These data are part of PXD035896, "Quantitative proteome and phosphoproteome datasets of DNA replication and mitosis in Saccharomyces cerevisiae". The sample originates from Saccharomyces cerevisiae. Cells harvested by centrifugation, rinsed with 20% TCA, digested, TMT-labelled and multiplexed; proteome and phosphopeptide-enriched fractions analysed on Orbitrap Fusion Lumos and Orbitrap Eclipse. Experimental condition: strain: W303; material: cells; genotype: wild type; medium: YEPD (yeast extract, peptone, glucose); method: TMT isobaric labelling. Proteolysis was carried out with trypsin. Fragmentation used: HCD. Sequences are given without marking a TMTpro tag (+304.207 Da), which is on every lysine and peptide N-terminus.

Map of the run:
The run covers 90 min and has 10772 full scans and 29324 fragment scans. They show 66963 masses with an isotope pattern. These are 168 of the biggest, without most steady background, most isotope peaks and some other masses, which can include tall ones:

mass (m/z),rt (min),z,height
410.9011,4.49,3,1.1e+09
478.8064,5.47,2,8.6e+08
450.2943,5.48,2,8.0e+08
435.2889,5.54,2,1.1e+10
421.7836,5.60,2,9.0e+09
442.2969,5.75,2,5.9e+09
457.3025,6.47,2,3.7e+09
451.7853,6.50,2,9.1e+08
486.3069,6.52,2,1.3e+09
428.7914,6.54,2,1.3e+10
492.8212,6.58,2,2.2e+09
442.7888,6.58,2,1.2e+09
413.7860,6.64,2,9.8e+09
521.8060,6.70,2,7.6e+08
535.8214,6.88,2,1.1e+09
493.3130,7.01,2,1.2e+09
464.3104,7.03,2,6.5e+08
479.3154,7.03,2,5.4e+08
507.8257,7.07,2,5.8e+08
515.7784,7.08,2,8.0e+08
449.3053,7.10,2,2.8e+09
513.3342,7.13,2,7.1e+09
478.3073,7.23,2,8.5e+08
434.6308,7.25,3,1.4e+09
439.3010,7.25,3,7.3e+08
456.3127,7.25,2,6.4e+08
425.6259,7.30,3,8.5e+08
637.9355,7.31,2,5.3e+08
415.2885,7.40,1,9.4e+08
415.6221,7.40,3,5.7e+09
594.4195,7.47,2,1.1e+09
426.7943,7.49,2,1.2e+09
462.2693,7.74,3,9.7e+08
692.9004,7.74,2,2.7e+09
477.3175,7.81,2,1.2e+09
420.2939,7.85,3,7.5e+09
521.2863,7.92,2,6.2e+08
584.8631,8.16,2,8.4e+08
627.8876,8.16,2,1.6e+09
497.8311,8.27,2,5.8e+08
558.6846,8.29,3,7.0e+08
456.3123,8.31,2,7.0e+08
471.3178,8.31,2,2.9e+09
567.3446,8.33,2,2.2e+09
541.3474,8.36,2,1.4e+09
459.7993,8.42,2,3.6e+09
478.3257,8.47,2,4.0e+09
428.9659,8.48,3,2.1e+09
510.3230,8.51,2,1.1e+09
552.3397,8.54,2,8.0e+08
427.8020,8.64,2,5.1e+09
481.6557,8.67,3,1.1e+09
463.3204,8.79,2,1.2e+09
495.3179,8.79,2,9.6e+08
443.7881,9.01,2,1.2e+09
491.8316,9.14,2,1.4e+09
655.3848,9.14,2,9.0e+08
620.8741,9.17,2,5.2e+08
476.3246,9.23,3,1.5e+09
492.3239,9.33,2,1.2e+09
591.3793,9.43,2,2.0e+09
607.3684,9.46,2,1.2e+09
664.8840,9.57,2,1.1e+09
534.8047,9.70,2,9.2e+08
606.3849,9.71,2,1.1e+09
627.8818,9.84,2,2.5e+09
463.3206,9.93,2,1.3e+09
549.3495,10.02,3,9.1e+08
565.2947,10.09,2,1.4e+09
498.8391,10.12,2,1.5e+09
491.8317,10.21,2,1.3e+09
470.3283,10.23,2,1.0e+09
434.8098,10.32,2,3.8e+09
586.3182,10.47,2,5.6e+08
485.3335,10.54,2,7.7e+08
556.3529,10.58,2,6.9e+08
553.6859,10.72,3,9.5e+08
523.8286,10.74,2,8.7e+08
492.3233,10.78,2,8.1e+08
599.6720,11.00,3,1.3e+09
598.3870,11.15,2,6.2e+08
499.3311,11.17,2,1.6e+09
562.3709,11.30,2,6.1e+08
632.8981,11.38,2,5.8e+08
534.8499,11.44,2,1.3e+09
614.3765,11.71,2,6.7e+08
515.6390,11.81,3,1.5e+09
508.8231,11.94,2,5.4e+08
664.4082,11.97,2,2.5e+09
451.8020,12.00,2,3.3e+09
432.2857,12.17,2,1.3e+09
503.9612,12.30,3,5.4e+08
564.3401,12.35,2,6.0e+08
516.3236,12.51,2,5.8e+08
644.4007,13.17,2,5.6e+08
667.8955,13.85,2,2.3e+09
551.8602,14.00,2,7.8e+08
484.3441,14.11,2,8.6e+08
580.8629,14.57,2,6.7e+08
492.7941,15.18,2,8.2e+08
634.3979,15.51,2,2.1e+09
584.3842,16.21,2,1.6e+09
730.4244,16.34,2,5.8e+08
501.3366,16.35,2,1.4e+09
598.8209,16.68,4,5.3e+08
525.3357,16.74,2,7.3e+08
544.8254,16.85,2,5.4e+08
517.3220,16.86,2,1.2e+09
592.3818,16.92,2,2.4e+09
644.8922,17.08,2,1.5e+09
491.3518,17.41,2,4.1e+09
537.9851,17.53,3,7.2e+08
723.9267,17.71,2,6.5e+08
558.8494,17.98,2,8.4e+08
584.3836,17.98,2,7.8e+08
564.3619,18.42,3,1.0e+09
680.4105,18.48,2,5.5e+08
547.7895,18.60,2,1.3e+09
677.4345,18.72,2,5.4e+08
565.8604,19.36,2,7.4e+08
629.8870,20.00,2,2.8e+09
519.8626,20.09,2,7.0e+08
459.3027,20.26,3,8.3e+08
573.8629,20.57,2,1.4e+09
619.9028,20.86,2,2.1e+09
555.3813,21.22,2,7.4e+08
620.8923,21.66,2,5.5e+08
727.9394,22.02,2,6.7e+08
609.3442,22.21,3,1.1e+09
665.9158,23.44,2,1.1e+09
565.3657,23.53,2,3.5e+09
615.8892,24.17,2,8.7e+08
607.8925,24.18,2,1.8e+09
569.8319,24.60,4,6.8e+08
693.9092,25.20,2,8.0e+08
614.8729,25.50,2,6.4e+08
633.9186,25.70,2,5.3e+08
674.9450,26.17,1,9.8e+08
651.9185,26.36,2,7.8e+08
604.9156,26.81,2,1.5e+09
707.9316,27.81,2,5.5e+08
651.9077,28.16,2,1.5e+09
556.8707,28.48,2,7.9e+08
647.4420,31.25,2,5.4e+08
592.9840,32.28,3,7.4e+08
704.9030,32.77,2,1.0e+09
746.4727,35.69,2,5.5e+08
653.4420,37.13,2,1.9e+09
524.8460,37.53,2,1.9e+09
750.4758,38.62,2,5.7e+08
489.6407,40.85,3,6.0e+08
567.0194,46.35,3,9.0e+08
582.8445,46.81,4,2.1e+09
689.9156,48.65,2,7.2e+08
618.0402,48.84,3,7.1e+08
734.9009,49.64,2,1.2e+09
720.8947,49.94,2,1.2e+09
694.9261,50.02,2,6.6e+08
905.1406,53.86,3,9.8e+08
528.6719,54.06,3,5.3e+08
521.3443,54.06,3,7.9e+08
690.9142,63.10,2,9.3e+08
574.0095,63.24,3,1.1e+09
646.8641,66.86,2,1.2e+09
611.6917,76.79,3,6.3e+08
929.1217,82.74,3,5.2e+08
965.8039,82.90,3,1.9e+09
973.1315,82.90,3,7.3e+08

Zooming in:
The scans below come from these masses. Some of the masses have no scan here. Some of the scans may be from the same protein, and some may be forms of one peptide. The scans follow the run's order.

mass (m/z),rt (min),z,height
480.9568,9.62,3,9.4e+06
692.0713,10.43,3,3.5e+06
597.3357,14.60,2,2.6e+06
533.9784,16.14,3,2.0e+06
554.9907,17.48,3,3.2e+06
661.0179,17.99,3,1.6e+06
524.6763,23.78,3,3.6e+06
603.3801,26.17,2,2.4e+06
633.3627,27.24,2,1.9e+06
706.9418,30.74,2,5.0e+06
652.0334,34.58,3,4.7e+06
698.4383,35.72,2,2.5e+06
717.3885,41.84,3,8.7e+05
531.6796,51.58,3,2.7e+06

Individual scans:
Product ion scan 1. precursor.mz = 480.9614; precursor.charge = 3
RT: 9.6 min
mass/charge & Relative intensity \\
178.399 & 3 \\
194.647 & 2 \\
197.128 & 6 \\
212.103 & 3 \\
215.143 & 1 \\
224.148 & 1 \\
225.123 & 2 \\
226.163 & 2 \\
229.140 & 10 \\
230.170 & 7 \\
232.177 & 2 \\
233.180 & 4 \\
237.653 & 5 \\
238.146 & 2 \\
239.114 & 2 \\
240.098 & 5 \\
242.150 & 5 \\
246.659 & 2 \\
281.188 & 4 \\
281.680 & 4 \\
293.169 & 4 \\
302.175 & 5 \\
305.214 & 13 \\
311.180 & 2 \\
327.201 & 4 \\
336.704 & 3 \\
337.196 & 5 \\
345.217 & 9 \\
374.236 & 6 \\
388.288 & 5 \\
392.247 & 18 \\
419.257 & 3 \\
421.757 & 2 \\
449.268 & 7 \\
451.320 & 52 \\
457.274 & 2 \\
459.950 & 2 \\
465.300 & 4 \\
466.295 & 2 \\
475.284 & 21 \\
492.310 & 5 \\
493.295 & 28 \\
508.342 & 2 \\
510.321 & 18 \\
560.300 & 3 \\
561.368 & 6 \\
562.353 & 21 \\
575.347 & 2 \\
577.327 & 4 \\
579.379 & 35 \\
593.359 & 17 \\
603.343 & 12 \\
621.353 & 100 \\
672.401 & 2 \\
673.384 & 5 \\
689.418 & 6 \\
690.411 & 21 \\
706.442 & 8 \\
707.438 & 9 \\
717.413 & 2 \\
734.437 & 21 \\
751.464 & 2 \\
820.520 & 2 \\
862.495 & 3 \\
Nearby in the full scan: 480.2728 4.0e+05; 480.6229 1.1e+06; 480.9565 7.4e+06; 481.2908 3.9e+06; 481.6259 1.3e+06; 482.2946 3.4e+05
Proposed sequence: STQLQQK (firm, 99%)
Peak identities: {"y1 +K": 451.32, "y1++": 226.16, "y2 +Q": 579.38, "y3 +Q": 707.44, "y4 +L": 820.52, "b1 +S": 392.25, "b2 +T": 493.30, "b3 +Q": 621.35, "b4 +L": 734.44, "b5 +Q": 862.50, "y2-H2O": 561.37, "y2-NH3": 562.35, "y2-NH3++": 281.68, "y3-NH3": 690.41, "b3-H2O": 603.34, "b4-NH3": 717.41, "a2": 465.30, "a3": 593.36, "a4": 706.44, "precursor-NH3+++": 475.28, "internal QL": 242.15, "whole tag": 305.21}

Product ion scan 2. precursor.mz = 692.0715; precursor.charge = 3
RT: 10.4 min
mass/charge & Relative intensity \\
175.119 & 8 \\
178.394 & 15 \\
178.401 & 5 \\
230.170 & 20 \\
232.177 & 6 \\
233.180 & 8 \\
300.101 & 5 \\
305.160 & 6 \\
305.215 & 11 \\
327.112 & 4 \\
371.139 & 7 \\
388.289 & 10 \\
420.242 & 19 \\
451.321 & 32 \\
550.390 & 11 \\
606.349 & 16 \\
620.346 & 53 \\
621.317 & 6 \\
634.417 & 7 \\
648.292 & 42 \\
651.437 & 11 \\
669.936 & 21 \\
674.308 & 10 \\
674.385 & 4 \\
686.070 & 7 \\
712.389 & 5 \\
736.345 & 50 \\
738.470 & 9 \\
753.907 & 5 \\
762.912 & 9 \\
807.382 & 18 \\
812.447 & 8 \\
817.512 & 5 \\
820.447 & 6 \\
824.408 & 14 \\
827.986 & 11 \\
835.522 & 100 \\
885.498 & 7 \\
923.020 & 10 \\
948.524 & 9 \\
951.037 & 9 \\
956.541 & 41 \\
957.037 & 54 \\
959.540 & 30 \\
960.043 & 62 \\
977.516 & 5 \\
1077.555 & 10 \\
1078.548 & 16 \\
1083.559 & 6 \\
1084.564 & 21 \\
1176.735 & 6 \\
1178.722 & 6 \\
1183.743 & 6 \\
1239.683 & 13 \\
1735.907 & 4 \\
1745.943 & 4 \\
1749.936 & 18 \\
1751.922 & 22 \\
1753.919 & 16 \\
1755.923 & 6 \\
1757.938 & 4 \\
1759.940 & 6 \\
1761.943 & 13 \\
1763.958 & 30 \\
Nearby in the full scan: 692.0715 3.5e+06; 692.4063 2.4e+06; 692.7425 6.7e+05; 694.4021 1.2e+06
Proposed sequence: DSNDAKPSTVK (firm, 99%)
Peak identities: {"y1 +K": 451.32, "y2 +V": 550.39, "y3 +T": 651.44, "y4 +S": 738.47, "y5 +P": 835.52, "y6++ +K": 634.42, "y7++ +A": 669.94, "y10++ +SND": 827.99, "b1 +D": 420.24, "b3 +SN": 621.32, "b4 +D": 736.35, "b5 +A": 807.38, "b6 +K": 1239.68, "b6++": 620.35, "b8++ +PS": 712.39, "b9++ +T": 762.91, "b10++ +V": 812.45, "y5-H2O": 817.51, "b9-H2O++": 753.91, "precursor-H2O+++": 686.07, "whole tag": 305.22}

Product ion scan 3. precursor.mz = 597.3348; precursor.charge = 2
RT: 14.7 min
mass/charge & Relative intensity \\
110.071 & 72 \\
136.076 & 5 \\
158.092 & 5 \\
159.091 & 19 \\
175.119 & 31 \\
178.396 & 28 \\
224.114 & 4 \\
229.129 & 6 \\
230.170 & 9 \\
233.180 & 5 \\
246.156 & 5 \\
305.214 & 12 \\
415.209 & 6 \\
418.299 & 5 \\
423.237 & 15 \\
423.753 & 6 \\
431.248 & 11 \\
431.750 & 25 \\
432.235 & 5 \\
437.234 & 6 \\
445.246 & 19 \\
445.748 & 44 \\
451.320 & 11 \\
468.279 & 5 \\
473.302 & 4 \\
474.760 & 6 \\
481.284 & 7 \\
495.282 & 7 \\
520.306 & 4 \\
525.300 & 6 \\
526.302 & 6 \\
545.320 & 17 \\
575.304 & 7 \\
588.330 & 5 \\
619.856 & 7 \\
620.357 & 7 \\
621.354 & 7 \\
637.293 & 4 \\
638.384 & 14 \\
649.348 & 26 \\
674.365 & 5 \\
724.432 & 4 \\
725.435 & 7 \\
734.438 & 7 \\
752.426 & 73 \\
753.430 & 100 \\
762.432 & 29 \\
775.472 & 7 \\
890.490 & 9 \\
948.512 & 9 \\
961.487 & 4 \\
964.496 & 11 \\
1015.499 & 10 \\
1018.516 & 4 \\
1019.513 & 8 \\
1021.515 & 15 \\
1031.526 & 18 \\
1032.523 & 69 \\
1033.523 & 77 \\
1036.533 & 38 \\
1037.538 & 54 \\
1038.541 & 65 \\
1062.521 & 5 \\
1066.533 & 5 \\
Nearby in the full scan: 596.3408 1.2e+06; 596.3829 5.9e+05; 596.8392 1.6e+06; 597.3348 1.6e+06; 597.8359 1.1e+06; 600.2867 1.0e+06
Proposed sequence: TNELWAR (firm, 99%)
Peak identities: {"y1 +R": 175.12, "y2 +A": 246.16, "y3 +W": 432.24, "y4 +L": 545.32, "y5 +E": 674.37, "b2 +TN": 520.31, "b3 +E": 649.35, "b4 +L": 762.43, "b5 +W": 948.51, "y1-NH3": 158.09, "y2-NH3": 229.13, "y3-NH3": 415.21, "a3": 621.35, "a4": 734.44, "precursor-H2O++": 588.33, "imm. W": 159.09, "whole tag": 305.21}

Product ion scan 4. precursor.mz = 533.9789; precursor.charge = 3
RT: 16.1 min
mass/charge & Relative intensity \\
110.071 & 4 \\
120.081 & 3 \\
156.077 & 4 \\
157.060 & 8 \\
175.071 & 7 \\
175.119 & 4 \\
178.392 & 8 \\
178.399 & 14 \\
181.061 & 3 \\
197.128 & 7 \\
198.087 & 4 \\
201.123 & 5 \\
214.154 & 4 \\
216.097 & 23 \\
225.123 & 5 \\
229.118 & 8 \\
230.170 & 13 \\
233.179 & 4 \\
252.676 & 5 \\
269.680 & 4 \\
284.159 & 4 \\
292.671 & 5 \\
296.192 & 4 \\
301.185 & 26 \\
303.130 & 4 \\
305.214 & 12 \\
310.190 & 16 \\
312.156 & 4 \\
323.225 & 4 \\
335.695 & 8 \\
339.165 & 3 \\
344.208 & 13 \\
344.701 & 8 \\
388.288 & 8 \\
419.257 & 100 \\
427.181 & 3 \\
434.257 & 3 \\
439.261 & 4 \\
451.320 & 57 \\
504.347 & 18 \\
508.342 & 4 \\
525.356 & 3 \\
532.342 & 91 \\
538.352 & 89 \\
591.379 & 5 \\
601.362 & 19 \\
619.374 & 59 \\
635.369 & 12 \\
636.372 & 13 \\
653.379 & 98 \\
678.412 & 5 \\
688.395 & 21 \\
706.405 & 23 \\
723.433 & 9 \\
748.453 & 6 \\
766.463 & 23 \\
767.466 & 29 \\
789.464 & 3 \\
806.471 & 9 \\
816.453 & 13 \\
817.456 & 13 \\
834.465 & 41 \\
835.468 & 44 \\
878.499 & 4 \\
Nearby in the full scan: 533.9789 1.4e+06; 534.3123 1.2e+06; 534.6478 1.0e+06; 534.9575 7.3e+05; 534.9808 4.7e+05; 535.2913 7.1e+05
Proposed sequence: NISSQLDSK (firm, 99%)
Peak identities: {"y1 +K": 451.32, "y2 +S": 538.35, "y2++": 269.68, "y3 +D": 653.38, "y4 +L": 766.46, "b1 +N": 419.26, "b2 +I": 532.34, "b3 +S": 619.37, "b4 +S": 706.41, "b5 +Q": 834.47, "y3-H2O": 635.37, "y4-H2O": 748.45, "b3-H2O": 601.36, "b4-H2O": 688.40, "b5-H2O": 816.45, "a2": 504.35, "a3": 591.38, "a4": 678.41, "a5": 806.47, "internal SS-H2O": 157.06, "internal SS": 175.07, "internal SQ-H2O": 198.09, "internal IS": 201.12, "internal SQ": 216.10, "internal LD": 229.12, "internal SSQ": 303.13, "whole tag": 305.21, "b5-H2O 13C": 817.46, "b5 13C": 835.47}

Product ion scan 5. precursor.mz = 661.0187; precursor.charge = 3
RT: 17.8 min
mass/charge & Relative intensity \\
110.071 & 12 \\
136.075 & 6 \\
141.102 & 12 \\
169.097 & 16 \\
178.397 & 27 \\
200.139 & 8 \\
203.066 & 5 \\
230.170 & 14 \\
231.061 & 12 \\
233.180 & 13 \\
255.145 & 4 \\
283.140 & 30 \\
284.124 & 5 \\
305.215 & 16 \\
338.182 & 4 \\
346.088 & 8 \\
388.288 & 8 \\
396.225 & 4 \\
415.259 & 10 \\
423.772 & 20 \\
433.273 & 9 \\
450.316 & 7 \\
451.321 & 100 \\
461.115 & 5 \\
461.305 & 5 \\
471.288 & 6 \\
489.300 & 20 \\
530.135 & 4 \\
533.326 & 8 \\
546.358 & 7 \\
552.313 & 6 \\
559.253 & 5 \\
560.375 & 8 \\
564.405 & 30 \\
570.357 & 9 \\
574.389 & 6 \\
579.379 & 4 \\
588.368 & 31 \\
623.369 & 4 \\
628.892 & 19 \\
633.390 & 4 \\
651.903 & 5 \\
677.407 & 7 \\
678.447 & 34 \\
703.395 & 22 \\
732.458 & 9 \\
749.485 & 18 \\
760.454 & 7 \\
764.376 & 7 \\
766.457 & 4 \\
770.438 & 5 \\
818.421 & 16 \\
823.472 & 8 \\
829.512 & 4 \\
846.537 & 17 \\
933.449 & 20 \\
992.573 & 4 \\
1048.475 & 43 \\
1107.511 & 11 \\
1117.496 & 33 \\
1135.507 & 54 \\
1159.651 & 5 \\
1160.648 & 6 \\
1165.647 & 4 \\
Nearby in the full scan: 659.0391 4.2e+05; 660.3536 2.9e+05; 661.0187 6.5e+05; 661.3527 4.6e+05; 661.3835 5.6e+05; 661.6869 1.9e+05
Proposed sequence: PSVDDDDSPANIK (firm, 99%)
Peak identities: {"y1 +K": 451.32, "y2 +I": 564.41, "y3 +N": 678.45, "y4 +A": 749.49, "y5 +P": 846.54, "y5++": 423.77, "b2 +PS": 489.30, "b3 +V": 588.37, "b4 +D": 703.40, "b5 +D": 818.42, "b6 +D": 933.45, "b7 +D": 1048.48, "b8 +S": 1135.51, "y4-NH3": 732.46, "y5-NH3": 829.51, "y5-NH3++": 415.26, "b2-H2O": 471.29, "b3-H2O": 570.36, "b8-H2O": 1117.50, "a2": 461.31, "a3": 560.38, "a8": 1107.51, "internal PA-CO": 141.10, "internal PA": 169.10, "internal DS": 203.07, "internal DD": 231.06, "internal PAN": 283.14, "internal DDD": 346.09, "internal PANI": 396.23, "internal DDDD": 461.12, "whole tag": 305.22}

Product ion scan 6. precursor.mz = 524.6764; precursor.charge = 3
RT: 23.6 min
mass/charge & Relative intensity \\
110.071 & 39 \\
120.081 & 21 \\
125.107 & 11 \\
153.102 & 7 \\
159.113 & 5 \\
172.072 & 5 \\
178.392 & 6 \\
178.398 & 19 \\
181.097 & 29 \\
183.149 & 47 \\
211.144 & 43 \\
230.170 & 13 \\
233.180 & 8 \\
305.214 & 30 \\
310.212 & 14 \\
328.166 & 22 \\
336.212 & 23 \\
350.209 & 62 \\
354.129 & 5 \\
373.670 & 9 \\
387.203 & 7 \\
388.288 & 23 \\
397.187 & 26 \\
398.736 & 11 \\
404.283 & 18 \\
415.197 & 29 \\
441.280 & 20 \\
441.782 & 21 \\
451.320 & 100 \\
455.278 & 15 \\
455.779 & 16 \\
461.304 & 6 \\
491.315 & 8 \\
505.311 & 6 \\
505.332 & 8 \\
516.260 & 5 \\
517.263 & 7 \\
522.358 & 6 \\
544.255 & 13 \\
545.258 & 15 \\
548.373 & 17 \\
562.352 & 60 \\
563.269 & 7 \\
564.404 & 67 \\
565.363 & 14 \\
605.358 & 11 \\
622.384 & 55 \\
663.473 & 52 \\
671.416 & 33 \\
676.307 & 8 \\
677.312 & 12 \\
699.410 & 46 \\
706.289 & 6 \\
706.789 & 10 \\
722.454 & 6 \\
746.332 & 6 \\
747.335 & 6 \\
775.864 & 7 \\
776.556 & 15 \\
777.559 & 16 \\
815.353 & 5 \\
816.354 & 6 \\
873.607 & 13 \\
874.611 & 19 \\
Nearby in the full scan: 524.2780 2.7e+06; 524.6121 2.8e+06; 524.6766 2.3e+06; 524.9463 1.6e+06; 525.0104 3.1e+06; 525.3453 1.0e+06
Proposed sequence: VTGHPLVLK (firm, 99%)
Peak identities: {"y1 +K": 451.32, "y2 +L": 564.40, "y3 +V": 663.47, "y4 +L": 776.56, "y5 +P": 873.61, "b1 +V": 404.28, "b2 +T": 505.33, "b3 +G": 562.35, "b4 +H": 699.41, "b4++": 350.21, "b5++ +P": 398.74, "b6++ +L": 455.28, "a4": 671.42, "internal PLV": 310.21, "imm. H": 110.07, "whole tag": 305.21, "b6++ 13C": 455.78}

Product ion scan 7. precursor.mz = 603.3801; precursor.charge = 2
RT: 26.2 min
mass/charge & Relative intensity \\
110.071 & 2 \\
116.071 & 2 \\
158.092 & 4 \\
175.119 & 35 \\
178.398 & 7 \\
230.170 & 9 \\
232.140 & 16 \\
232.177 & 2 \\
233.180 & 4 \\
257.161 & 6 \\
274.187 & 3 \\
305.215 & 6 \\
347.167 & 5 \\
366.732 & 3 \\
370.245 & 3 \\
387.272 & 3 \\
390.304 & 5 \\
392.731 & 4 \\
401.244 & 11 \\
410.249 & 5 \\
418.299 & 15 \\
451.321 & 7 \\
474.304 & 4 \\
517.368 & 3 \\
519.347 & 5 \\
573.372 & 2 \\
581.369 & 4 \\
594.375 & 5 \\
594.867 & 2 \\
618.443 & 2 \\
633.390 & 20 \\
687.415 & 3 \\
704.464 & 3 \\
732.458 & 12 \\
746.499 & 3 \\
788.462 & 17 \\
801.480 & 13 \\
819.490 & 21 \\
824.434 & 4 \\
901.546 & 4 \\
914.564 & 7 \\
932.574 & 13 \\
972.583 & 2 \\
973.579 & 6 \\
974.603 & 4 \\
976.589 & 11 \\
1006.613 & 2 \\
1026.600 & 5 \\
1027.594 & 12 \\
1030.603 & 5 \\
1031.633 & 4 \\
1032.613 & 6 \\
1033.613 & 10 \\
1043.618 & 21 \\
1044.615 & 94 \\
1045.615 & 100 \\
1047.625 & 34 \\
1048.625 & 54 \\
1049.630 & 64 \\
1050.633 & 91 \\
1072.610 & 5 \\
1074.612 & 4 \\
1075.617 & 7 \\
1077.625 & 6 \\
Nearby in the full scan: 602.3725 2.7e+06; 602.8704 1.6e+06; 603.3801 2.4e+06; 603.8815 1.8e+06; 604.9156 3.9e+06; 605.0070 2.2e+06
Proposed sequence: LTNVSLVR (firm, 99%)
Peak identities: {"y1 +R": 175.12, "y2 +V": 274.19, "y3 +L": 387.27, "y4 +S": 474.30, "y5 +V": 573.37, "y6 +N": 687.42, "y7 +T": 788.46, "b1 +L": 418.30, "b2 +T": 519.35, "b3 +N": 633.39, "b4 +V": 732.46, "b5 +S": 819.49, "b6 +L": 932.57, "y1-NH3": 158.09, "y2-NH3": 257.16, "y3-NH3": 370.25, "b5-H2O": 801.48, "b6-H2O": 914.56, "a1": 390.30, "a4": 704.46, "precursor-H2O++": 594.38, "precursor-NH3++": 594.87, "whole tag": 305.22}

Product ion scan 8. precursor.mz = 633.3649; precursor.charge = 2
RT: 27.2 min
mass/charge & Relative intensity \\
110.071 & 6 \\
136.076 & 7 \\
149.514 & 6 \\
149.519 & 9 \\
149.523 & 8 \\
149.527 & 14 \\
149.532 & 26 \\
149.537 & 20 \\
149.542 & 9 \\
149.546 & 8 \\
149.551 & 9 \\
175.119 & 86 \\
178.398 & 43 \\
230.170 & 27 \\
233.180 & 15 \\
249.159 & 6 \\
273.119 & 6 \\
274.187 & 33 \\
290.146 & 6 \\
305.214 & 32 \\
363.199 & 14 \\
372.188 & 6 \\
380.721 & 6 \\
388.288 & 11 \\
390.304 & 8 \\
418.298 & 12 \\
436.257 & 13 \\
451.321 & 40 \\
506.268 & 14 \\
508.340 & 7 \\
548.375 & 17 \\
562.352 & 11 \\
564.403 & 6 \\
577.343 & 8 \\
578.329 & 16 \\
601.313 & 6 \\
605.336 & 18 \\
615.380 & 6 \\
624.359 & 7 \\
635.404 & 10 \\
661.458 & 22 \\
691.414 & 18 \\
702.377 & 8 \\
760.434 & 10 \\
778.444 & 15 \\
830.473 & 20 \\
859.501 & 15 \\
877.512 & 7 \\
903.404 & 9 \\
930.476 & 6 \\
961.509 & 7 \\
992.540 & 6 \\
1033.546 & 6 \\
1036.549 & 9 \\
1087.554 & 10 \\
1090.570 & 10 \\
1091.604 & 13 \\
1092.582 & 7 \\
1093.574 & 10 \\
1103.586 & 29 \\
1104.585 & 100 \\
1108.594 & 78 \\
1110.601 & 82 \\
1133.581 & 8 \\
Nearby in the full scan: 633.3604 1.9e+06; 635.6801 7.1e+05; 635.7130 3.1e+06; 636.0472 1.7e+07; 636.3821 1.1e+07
Proposed sequence: MAALSVVDR (firm, 99%)
Peak identities: {"y1 +R": 175.12, "y2 +D": 290.15, "y8": 830.47, "b1 +M": 436.26, "b3 +AA": 578.33, "b4 +L": 691.41, "b5 +S": 778.44, "b6 +V": 877.51, "b8 +VD": 1091.60, "y2-NH3": 273.12, "y3-NH3": 372.19, "b5-H2O": 760.43, "b6-H2O": 859.50, "precursor-H2O++": 624.36, "whole tag": 305.21}

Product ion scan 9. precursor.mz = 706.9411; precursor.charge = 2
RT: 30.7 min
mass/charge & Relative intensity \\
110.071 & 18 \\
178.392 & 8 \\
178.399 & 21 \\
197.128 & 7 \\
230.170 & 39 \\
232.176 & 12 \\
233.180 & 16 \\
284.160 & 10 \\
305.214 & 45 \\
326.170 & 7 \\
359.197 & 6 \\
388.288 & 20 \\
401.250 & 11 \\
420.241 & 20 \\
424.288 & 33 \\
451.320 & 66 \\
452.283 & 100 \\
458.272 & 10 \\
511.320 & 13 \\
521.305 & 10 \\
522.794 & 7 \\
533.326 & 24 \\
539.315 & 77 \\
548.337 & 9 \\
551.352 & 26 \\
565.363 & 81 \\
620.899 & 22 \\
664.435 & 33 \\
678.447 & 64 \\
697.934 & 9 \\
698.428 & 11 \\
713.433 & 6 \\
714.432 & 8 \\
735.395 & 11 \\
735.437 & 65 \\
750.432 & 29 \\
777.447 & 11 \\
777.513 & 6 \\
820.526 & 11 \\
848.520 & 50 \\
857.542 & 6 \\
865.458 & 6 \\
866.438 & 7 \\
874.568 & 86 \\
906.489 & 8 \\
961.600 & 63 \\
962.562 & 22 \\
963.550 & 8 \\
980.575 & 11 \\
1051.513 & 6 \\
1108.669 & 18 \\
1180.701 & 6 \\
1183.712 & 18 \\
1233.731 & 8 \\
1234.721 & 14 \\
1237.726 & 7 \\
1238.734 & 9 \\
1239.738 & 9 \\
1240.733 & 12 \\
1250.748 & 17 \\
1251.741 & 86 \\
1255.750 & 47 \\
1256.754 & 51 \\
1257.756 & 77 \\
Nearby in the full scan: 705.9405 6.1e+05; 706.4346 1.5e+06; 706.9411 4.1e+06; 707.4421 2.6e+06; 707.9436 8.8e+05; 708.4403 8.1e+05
Proposed sequence: FSPVINK (firm, 99%)
Peak identities: {"y1 +K": 451.32, "y2 +N": 565.36, "y3 +I": 678.45, "y4 +V": 777.51, "y5 +P": 874.57, "y6 +S": 961.60, "b1 +F": 452.28, "b2 +S": 539.32, "b4 +PV": 735.44, "b5 +I": 848.52, "b6 +N": 962.56, "y2-NH3": 548.34, "y5-NH3": 857.54, "b2-H2O": 521.31, "a1": 424.29, "a2": 511.32, "a5": 820.53, "precursor-H2O++": 697.93, "precursor-NH3++": 698.43, "internal PV": 197.13, "internal SPV": 284.16, "whole tag": 305.21}

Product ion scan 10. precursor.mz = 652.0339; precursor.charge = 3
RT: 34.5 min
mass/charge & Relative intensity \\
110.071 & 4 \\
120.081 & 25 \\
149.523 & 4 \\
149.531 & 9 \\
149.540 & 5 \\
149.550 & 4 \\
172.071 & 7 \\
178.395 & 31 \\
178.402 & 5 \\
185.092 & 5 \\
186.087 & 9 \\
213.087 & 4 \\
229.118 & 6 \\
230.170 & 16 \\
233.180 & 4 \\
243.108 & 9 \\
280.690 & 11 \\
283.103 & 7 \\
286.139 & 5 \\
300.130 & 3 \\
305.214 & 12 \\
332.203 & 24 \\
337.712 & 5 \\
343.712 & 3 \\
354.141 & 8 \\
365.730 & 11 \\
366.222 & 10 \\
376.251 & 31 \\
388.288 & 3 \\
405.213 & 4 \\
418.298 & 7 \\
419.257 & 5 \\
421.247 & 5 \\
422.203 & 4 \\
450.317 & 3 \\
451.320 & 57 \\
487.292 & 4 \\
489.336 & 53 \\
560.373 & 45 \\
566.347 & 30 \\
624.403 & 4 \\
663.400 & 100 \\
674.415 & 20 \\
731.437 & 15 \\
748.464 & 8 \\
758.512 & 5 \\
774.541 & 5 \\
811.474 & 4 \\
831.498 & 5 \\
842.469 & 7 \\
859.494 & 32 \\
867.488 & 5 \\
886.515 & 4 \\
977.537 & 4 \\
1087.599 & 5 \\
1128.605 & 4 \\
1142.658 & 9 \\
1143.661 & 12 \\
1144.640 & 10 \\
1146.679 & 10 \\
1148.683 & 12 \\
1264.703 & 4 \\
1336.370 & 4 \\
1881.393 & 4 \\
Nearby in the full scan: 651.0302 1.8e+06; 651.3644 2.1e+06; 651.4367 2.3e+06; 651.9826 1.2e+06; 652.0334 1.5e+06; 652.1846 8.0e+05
Proposed sequence: AIANGQLDGFPDK (firm, 99%)
Peak identities: {"y1 +K": 451.32, "y2 +D": 566.35, "y3 +P": 663.40, "y3++": 332.20, "y5 +GF": 867.49, "b1 +A": 376.25, "b2 +I": 489.34, "b3 +A": 560.37, "b4 +N": 674.42, "b5 +G": 731.44, "b6 +Q": 859.49, "b8 +LD": 1087.60, "b6-NH3": 842.47, "a6": 831.50, "internal NG": 172.07, "internal PD-CO": 185.09, "internal AN": 186.09, "internal PD": 213.09, "internal LD": 229.12, "internal ANG": 243.11, "internal LDG": 286.14, "internal NGQ": 300.13, "imm. F": 120.08, "whole tag": 305.21}

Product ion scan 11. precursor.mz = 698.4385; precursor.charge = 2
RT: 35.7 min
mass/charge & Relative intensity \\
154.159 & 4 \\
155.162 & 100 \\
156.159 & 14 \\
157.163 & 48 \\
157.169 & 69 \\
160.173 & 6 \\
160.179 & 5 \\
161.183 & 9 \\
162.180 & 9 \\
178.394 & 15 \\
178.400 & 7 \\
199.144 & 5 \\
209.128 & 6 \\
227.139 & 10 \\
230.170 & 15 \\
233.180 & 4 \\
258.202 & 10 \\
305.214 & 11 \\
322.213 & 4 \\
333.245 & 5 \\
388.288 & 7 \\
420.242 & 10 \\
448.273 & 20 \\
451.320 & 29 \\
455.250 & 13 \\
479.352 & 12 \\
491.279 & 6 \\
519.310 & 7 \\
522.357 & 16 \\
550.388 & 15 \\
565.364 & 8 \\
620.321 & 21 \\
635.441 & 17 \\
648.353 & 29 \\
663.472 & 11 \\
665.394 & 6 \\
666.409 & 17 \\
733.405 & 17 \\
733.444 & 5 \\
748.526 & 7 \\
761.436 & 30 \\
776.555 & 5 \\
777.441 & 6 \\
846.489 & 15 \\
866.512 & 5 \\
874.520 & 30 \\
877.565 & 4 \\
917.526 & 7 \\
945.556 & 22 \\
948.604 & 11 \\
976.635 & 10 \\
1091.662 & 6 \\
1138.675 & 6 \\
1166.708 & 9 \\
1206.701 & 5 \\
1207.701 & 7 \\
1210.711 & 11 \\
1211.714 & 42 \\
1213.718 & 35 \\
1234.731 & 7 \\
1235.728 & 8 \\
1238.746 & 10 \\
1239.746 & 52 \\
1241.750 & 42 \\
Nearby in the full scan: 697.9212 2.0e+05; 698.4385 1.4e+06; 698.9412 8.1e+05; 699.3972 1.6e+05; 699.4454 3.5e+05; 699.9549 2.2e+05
Proposed sequence: DVELLAK (firm, 99%)
Peak identities: {"y1 +K": 451.32, "y2 +A": 522.36, "y3 +L": 635.44, "y4 +L": 748.53, "y5 +E": 877.57, "y6 +V": 976.64, "b1 +D": 420.24, "b2 +V": 519.31, "b3 +E": 648.35, "b4 +L": 761.44, "b5 +L": 874.52, "b6 +A": 945.56, "a4": 733.44, "whole tag": 305.21}

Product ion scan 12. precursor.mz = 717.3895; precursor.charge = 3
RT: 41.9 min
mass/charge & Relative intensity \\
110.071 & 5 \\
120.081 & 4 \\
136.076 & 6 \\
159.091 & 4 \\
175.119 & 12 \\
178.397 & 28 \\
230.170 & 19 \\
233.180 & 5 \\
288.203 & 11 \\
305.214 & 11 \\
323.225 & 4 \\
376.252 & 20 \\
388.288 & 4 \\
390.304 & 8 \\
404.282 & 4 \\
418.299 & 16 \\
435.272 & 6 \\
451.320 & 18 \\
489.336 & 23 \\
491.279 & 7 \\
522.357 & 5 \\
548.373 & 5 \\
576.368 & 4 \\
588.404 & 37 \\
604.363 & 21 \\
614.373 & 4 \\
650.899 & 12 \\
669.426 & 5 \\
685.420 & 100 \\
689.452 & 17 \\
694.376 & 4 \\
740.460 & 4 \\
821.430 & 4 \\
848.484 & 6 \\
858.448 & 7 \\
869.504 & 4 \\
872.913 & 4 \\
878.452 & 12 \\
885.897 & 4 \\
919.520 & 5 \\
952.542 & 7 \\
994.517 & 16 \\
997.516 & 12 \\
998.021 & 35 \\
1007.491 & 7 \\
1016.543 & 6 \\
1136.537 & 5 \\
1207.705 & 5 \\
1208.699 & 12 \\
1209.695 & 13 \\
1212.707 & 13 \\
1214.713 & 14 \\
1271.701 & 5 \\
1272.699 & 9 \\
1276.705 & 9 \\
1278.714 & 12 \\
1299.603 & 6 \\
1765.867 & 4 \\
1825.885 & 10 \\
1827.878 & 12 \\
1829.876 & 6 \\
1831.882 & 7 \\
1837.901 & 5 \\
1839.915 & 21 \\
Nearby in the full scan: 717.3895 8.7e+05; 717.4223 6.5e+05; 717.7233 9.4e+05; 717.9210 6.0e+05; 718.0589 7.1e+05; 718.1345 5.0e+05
Proposed sequence: NKYEEGWAEFIR (good, 90%)
Peak identities: {"y1 +R": 175.12, "y2 +I": 288.20, "y3 +F": 435.27, "y6 +WAE": 821.43, "y7 +G": 878.45, "y8 +E": 1007.49, "y9 +E": 1136.54, "y10 +Y": 1299.60, "b5": 1272.70, "b9++": 858.45, "imm. F": 120.08, "imm. Y": 136.08, "imm. W": 159.09, "whole tag": 305.21}

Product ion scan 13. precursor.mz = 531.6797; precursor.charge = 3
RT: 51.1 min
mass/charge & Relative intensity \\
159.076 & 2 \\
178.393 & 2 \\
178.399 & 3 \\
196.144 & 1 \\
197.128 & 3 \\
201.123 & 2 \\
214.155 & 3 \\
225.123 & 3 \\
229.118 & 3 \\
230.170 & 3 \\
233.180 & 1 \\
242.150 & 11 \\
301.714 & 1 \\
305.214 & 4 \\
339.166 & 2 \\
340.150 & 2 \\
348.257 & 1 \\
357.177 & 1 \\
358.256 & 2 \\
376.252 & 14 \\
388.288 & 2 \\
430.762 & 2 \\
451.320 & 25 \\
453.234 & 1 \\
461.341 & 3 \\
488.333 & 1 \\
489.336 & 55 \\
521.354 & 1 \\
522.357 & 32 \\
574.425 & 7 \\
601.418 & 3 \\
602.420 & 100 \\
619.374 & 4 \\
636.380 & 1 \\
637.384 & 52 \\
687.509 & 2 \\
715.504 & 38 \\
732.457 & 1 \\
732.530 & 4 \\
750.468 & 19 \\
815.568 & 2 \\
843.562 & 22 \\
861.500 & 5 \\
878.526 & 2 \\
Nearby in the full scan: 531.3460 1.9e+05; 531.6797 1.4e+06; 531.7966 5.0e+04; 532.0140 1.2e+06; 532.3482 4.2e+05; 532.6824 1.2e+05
Proposed sequence: ALILQIDAK (firm, 99%)
Peak identities: {"y1 +K": 451.32, "y2 +A": 522.36, "y3 +D": 637.38, "y4 +I": 750.47, "y5 +Q": 878.53, "b1 +A": 376.25, "b2 +L": 489.34, "b3 +I": 602.42, "b4 +L": 715.50, "b5 +Q": 843.56, "y3-H2O": 619.37, "y4-H2O": 732.46, "y5-NH3": 861.50, "y5-H2O++": 430.76, "a1": 348.26, "a2": 461.34, "a3": 574.43, "a4": 687.51, "a5": 815.57, "internal ID-CO": 201.12, "internal LQ-CO": 214.16, "internal ID": 229.12, "internal LQ": 242.15, "internal QID": 357.18, "whole tag": 305.21}

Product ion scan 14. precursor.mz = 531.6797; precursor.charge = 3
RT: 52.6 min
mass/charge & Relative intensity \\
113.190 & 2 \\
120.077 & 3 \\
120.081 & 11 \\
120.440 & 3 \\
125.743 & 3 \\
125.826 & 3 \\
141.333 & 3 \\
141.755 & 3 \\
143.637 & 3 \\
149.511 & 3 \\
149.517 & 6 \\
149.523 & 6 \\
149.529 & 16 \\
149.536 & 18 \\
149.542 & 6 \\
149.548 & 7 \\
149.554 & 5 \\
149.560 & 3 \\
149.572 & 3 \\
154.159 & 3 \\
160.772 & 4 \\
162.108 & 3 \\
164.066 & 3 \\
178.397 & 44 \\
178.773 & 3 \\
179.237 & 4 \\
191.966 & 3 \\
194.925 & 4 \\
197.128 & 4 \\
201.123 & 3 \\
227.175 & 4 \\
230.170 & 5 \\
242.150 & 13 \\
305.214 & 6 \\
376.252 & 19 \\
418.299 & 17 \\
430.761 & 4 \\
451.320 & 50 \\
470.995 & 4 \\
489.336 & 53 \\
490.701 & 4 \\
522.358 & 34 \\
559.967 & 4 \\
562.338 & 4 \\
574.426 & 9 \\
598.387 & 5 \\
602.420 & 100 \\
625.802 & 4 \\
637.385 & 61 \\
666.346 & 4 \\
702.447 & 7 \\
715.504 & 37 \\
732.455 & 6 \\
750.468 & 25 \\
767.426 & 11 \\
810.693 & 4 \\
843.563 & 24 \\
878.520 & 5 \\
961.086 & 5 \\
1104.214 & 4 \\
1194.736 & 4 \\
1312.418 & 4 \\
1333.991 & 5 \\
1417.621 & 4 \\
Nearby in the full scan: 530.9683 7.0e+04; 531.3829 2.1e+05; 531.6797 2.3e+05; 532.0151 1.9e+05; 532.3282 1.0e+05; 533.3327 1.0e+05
The same precursor as scan 13, but 2 min later. Shared peaks include that scan's b3, b4, b5, y1, y2, y3, y4 and y5.
Proposed sequence: ALILQIDAK (firm, 99%)
Peak identities: {"y1 +K": 451.32, "y2 +A": 522.36, "y3 +D": 637.39, "y4 +I": 750.47, "y5 +Q": 878.52, "b1 +A": 376.25, "b2 +L": 489.34, "b3 +I": 602.42, "b4 +L": 715.50, "b5 +Q": 843.56, "y4-H2O": 732.46, "y5-H2O++": 430.76, "a3": 574.43, "internal LI": 227.18, "internal LQ": 242.15, "whole tag": 305.21}

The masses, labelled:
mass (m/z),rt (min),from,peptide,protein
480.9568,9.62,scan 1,STQLQQK,NUP57
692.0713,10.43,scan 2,DSNDAKPSTVK,MPM1
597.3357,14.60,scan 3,TNELWAR,NUP57
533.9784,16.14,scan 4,NISSQLDSK,NUP57
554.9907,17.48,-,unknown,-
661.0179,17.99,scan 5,PSVDDDDSPANIK,NEW1
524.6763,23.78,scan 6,VTGHPLVLK,GDI1
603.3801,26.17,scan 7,LTNVSLVR,SDO1
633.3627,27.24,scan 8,MAALSVVDR,NEW1
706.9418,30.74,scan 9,FSPVINK,SDO1
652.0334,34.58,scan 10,AIANGQLDGFPDK,NEW1
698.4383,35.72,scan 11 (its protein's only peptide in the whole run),DVELLAK,MSS4 (rests on one peptide)
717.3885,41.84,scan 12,NKYEEGWAEFIR,ESF2
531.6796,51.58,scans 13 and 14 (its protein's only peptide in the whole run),ALILQIDAK,TFB5 (rests on one peptide)

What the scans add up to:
- Scans 1, 3 and 4: 3 peptides of Nucleoporin NUP57 (NUP57, P48837). These scans cover residues 383-389, 456-462 and 472-480 of its 541 residues.
- Scans 5, 8 and 10: 3 peptides of [NU+] prion formation protein 1 (NEW1, Q08972). These scans cover residues 285-293, 616-628 and 1139-1151 of its 1196 residues.
- Scans 7 and 9: 2 peptides of Ribosome maturation protein SDO1 (SDO1, Q07953). These scans cover residues 12-19 and 142-148 of its 250 residues.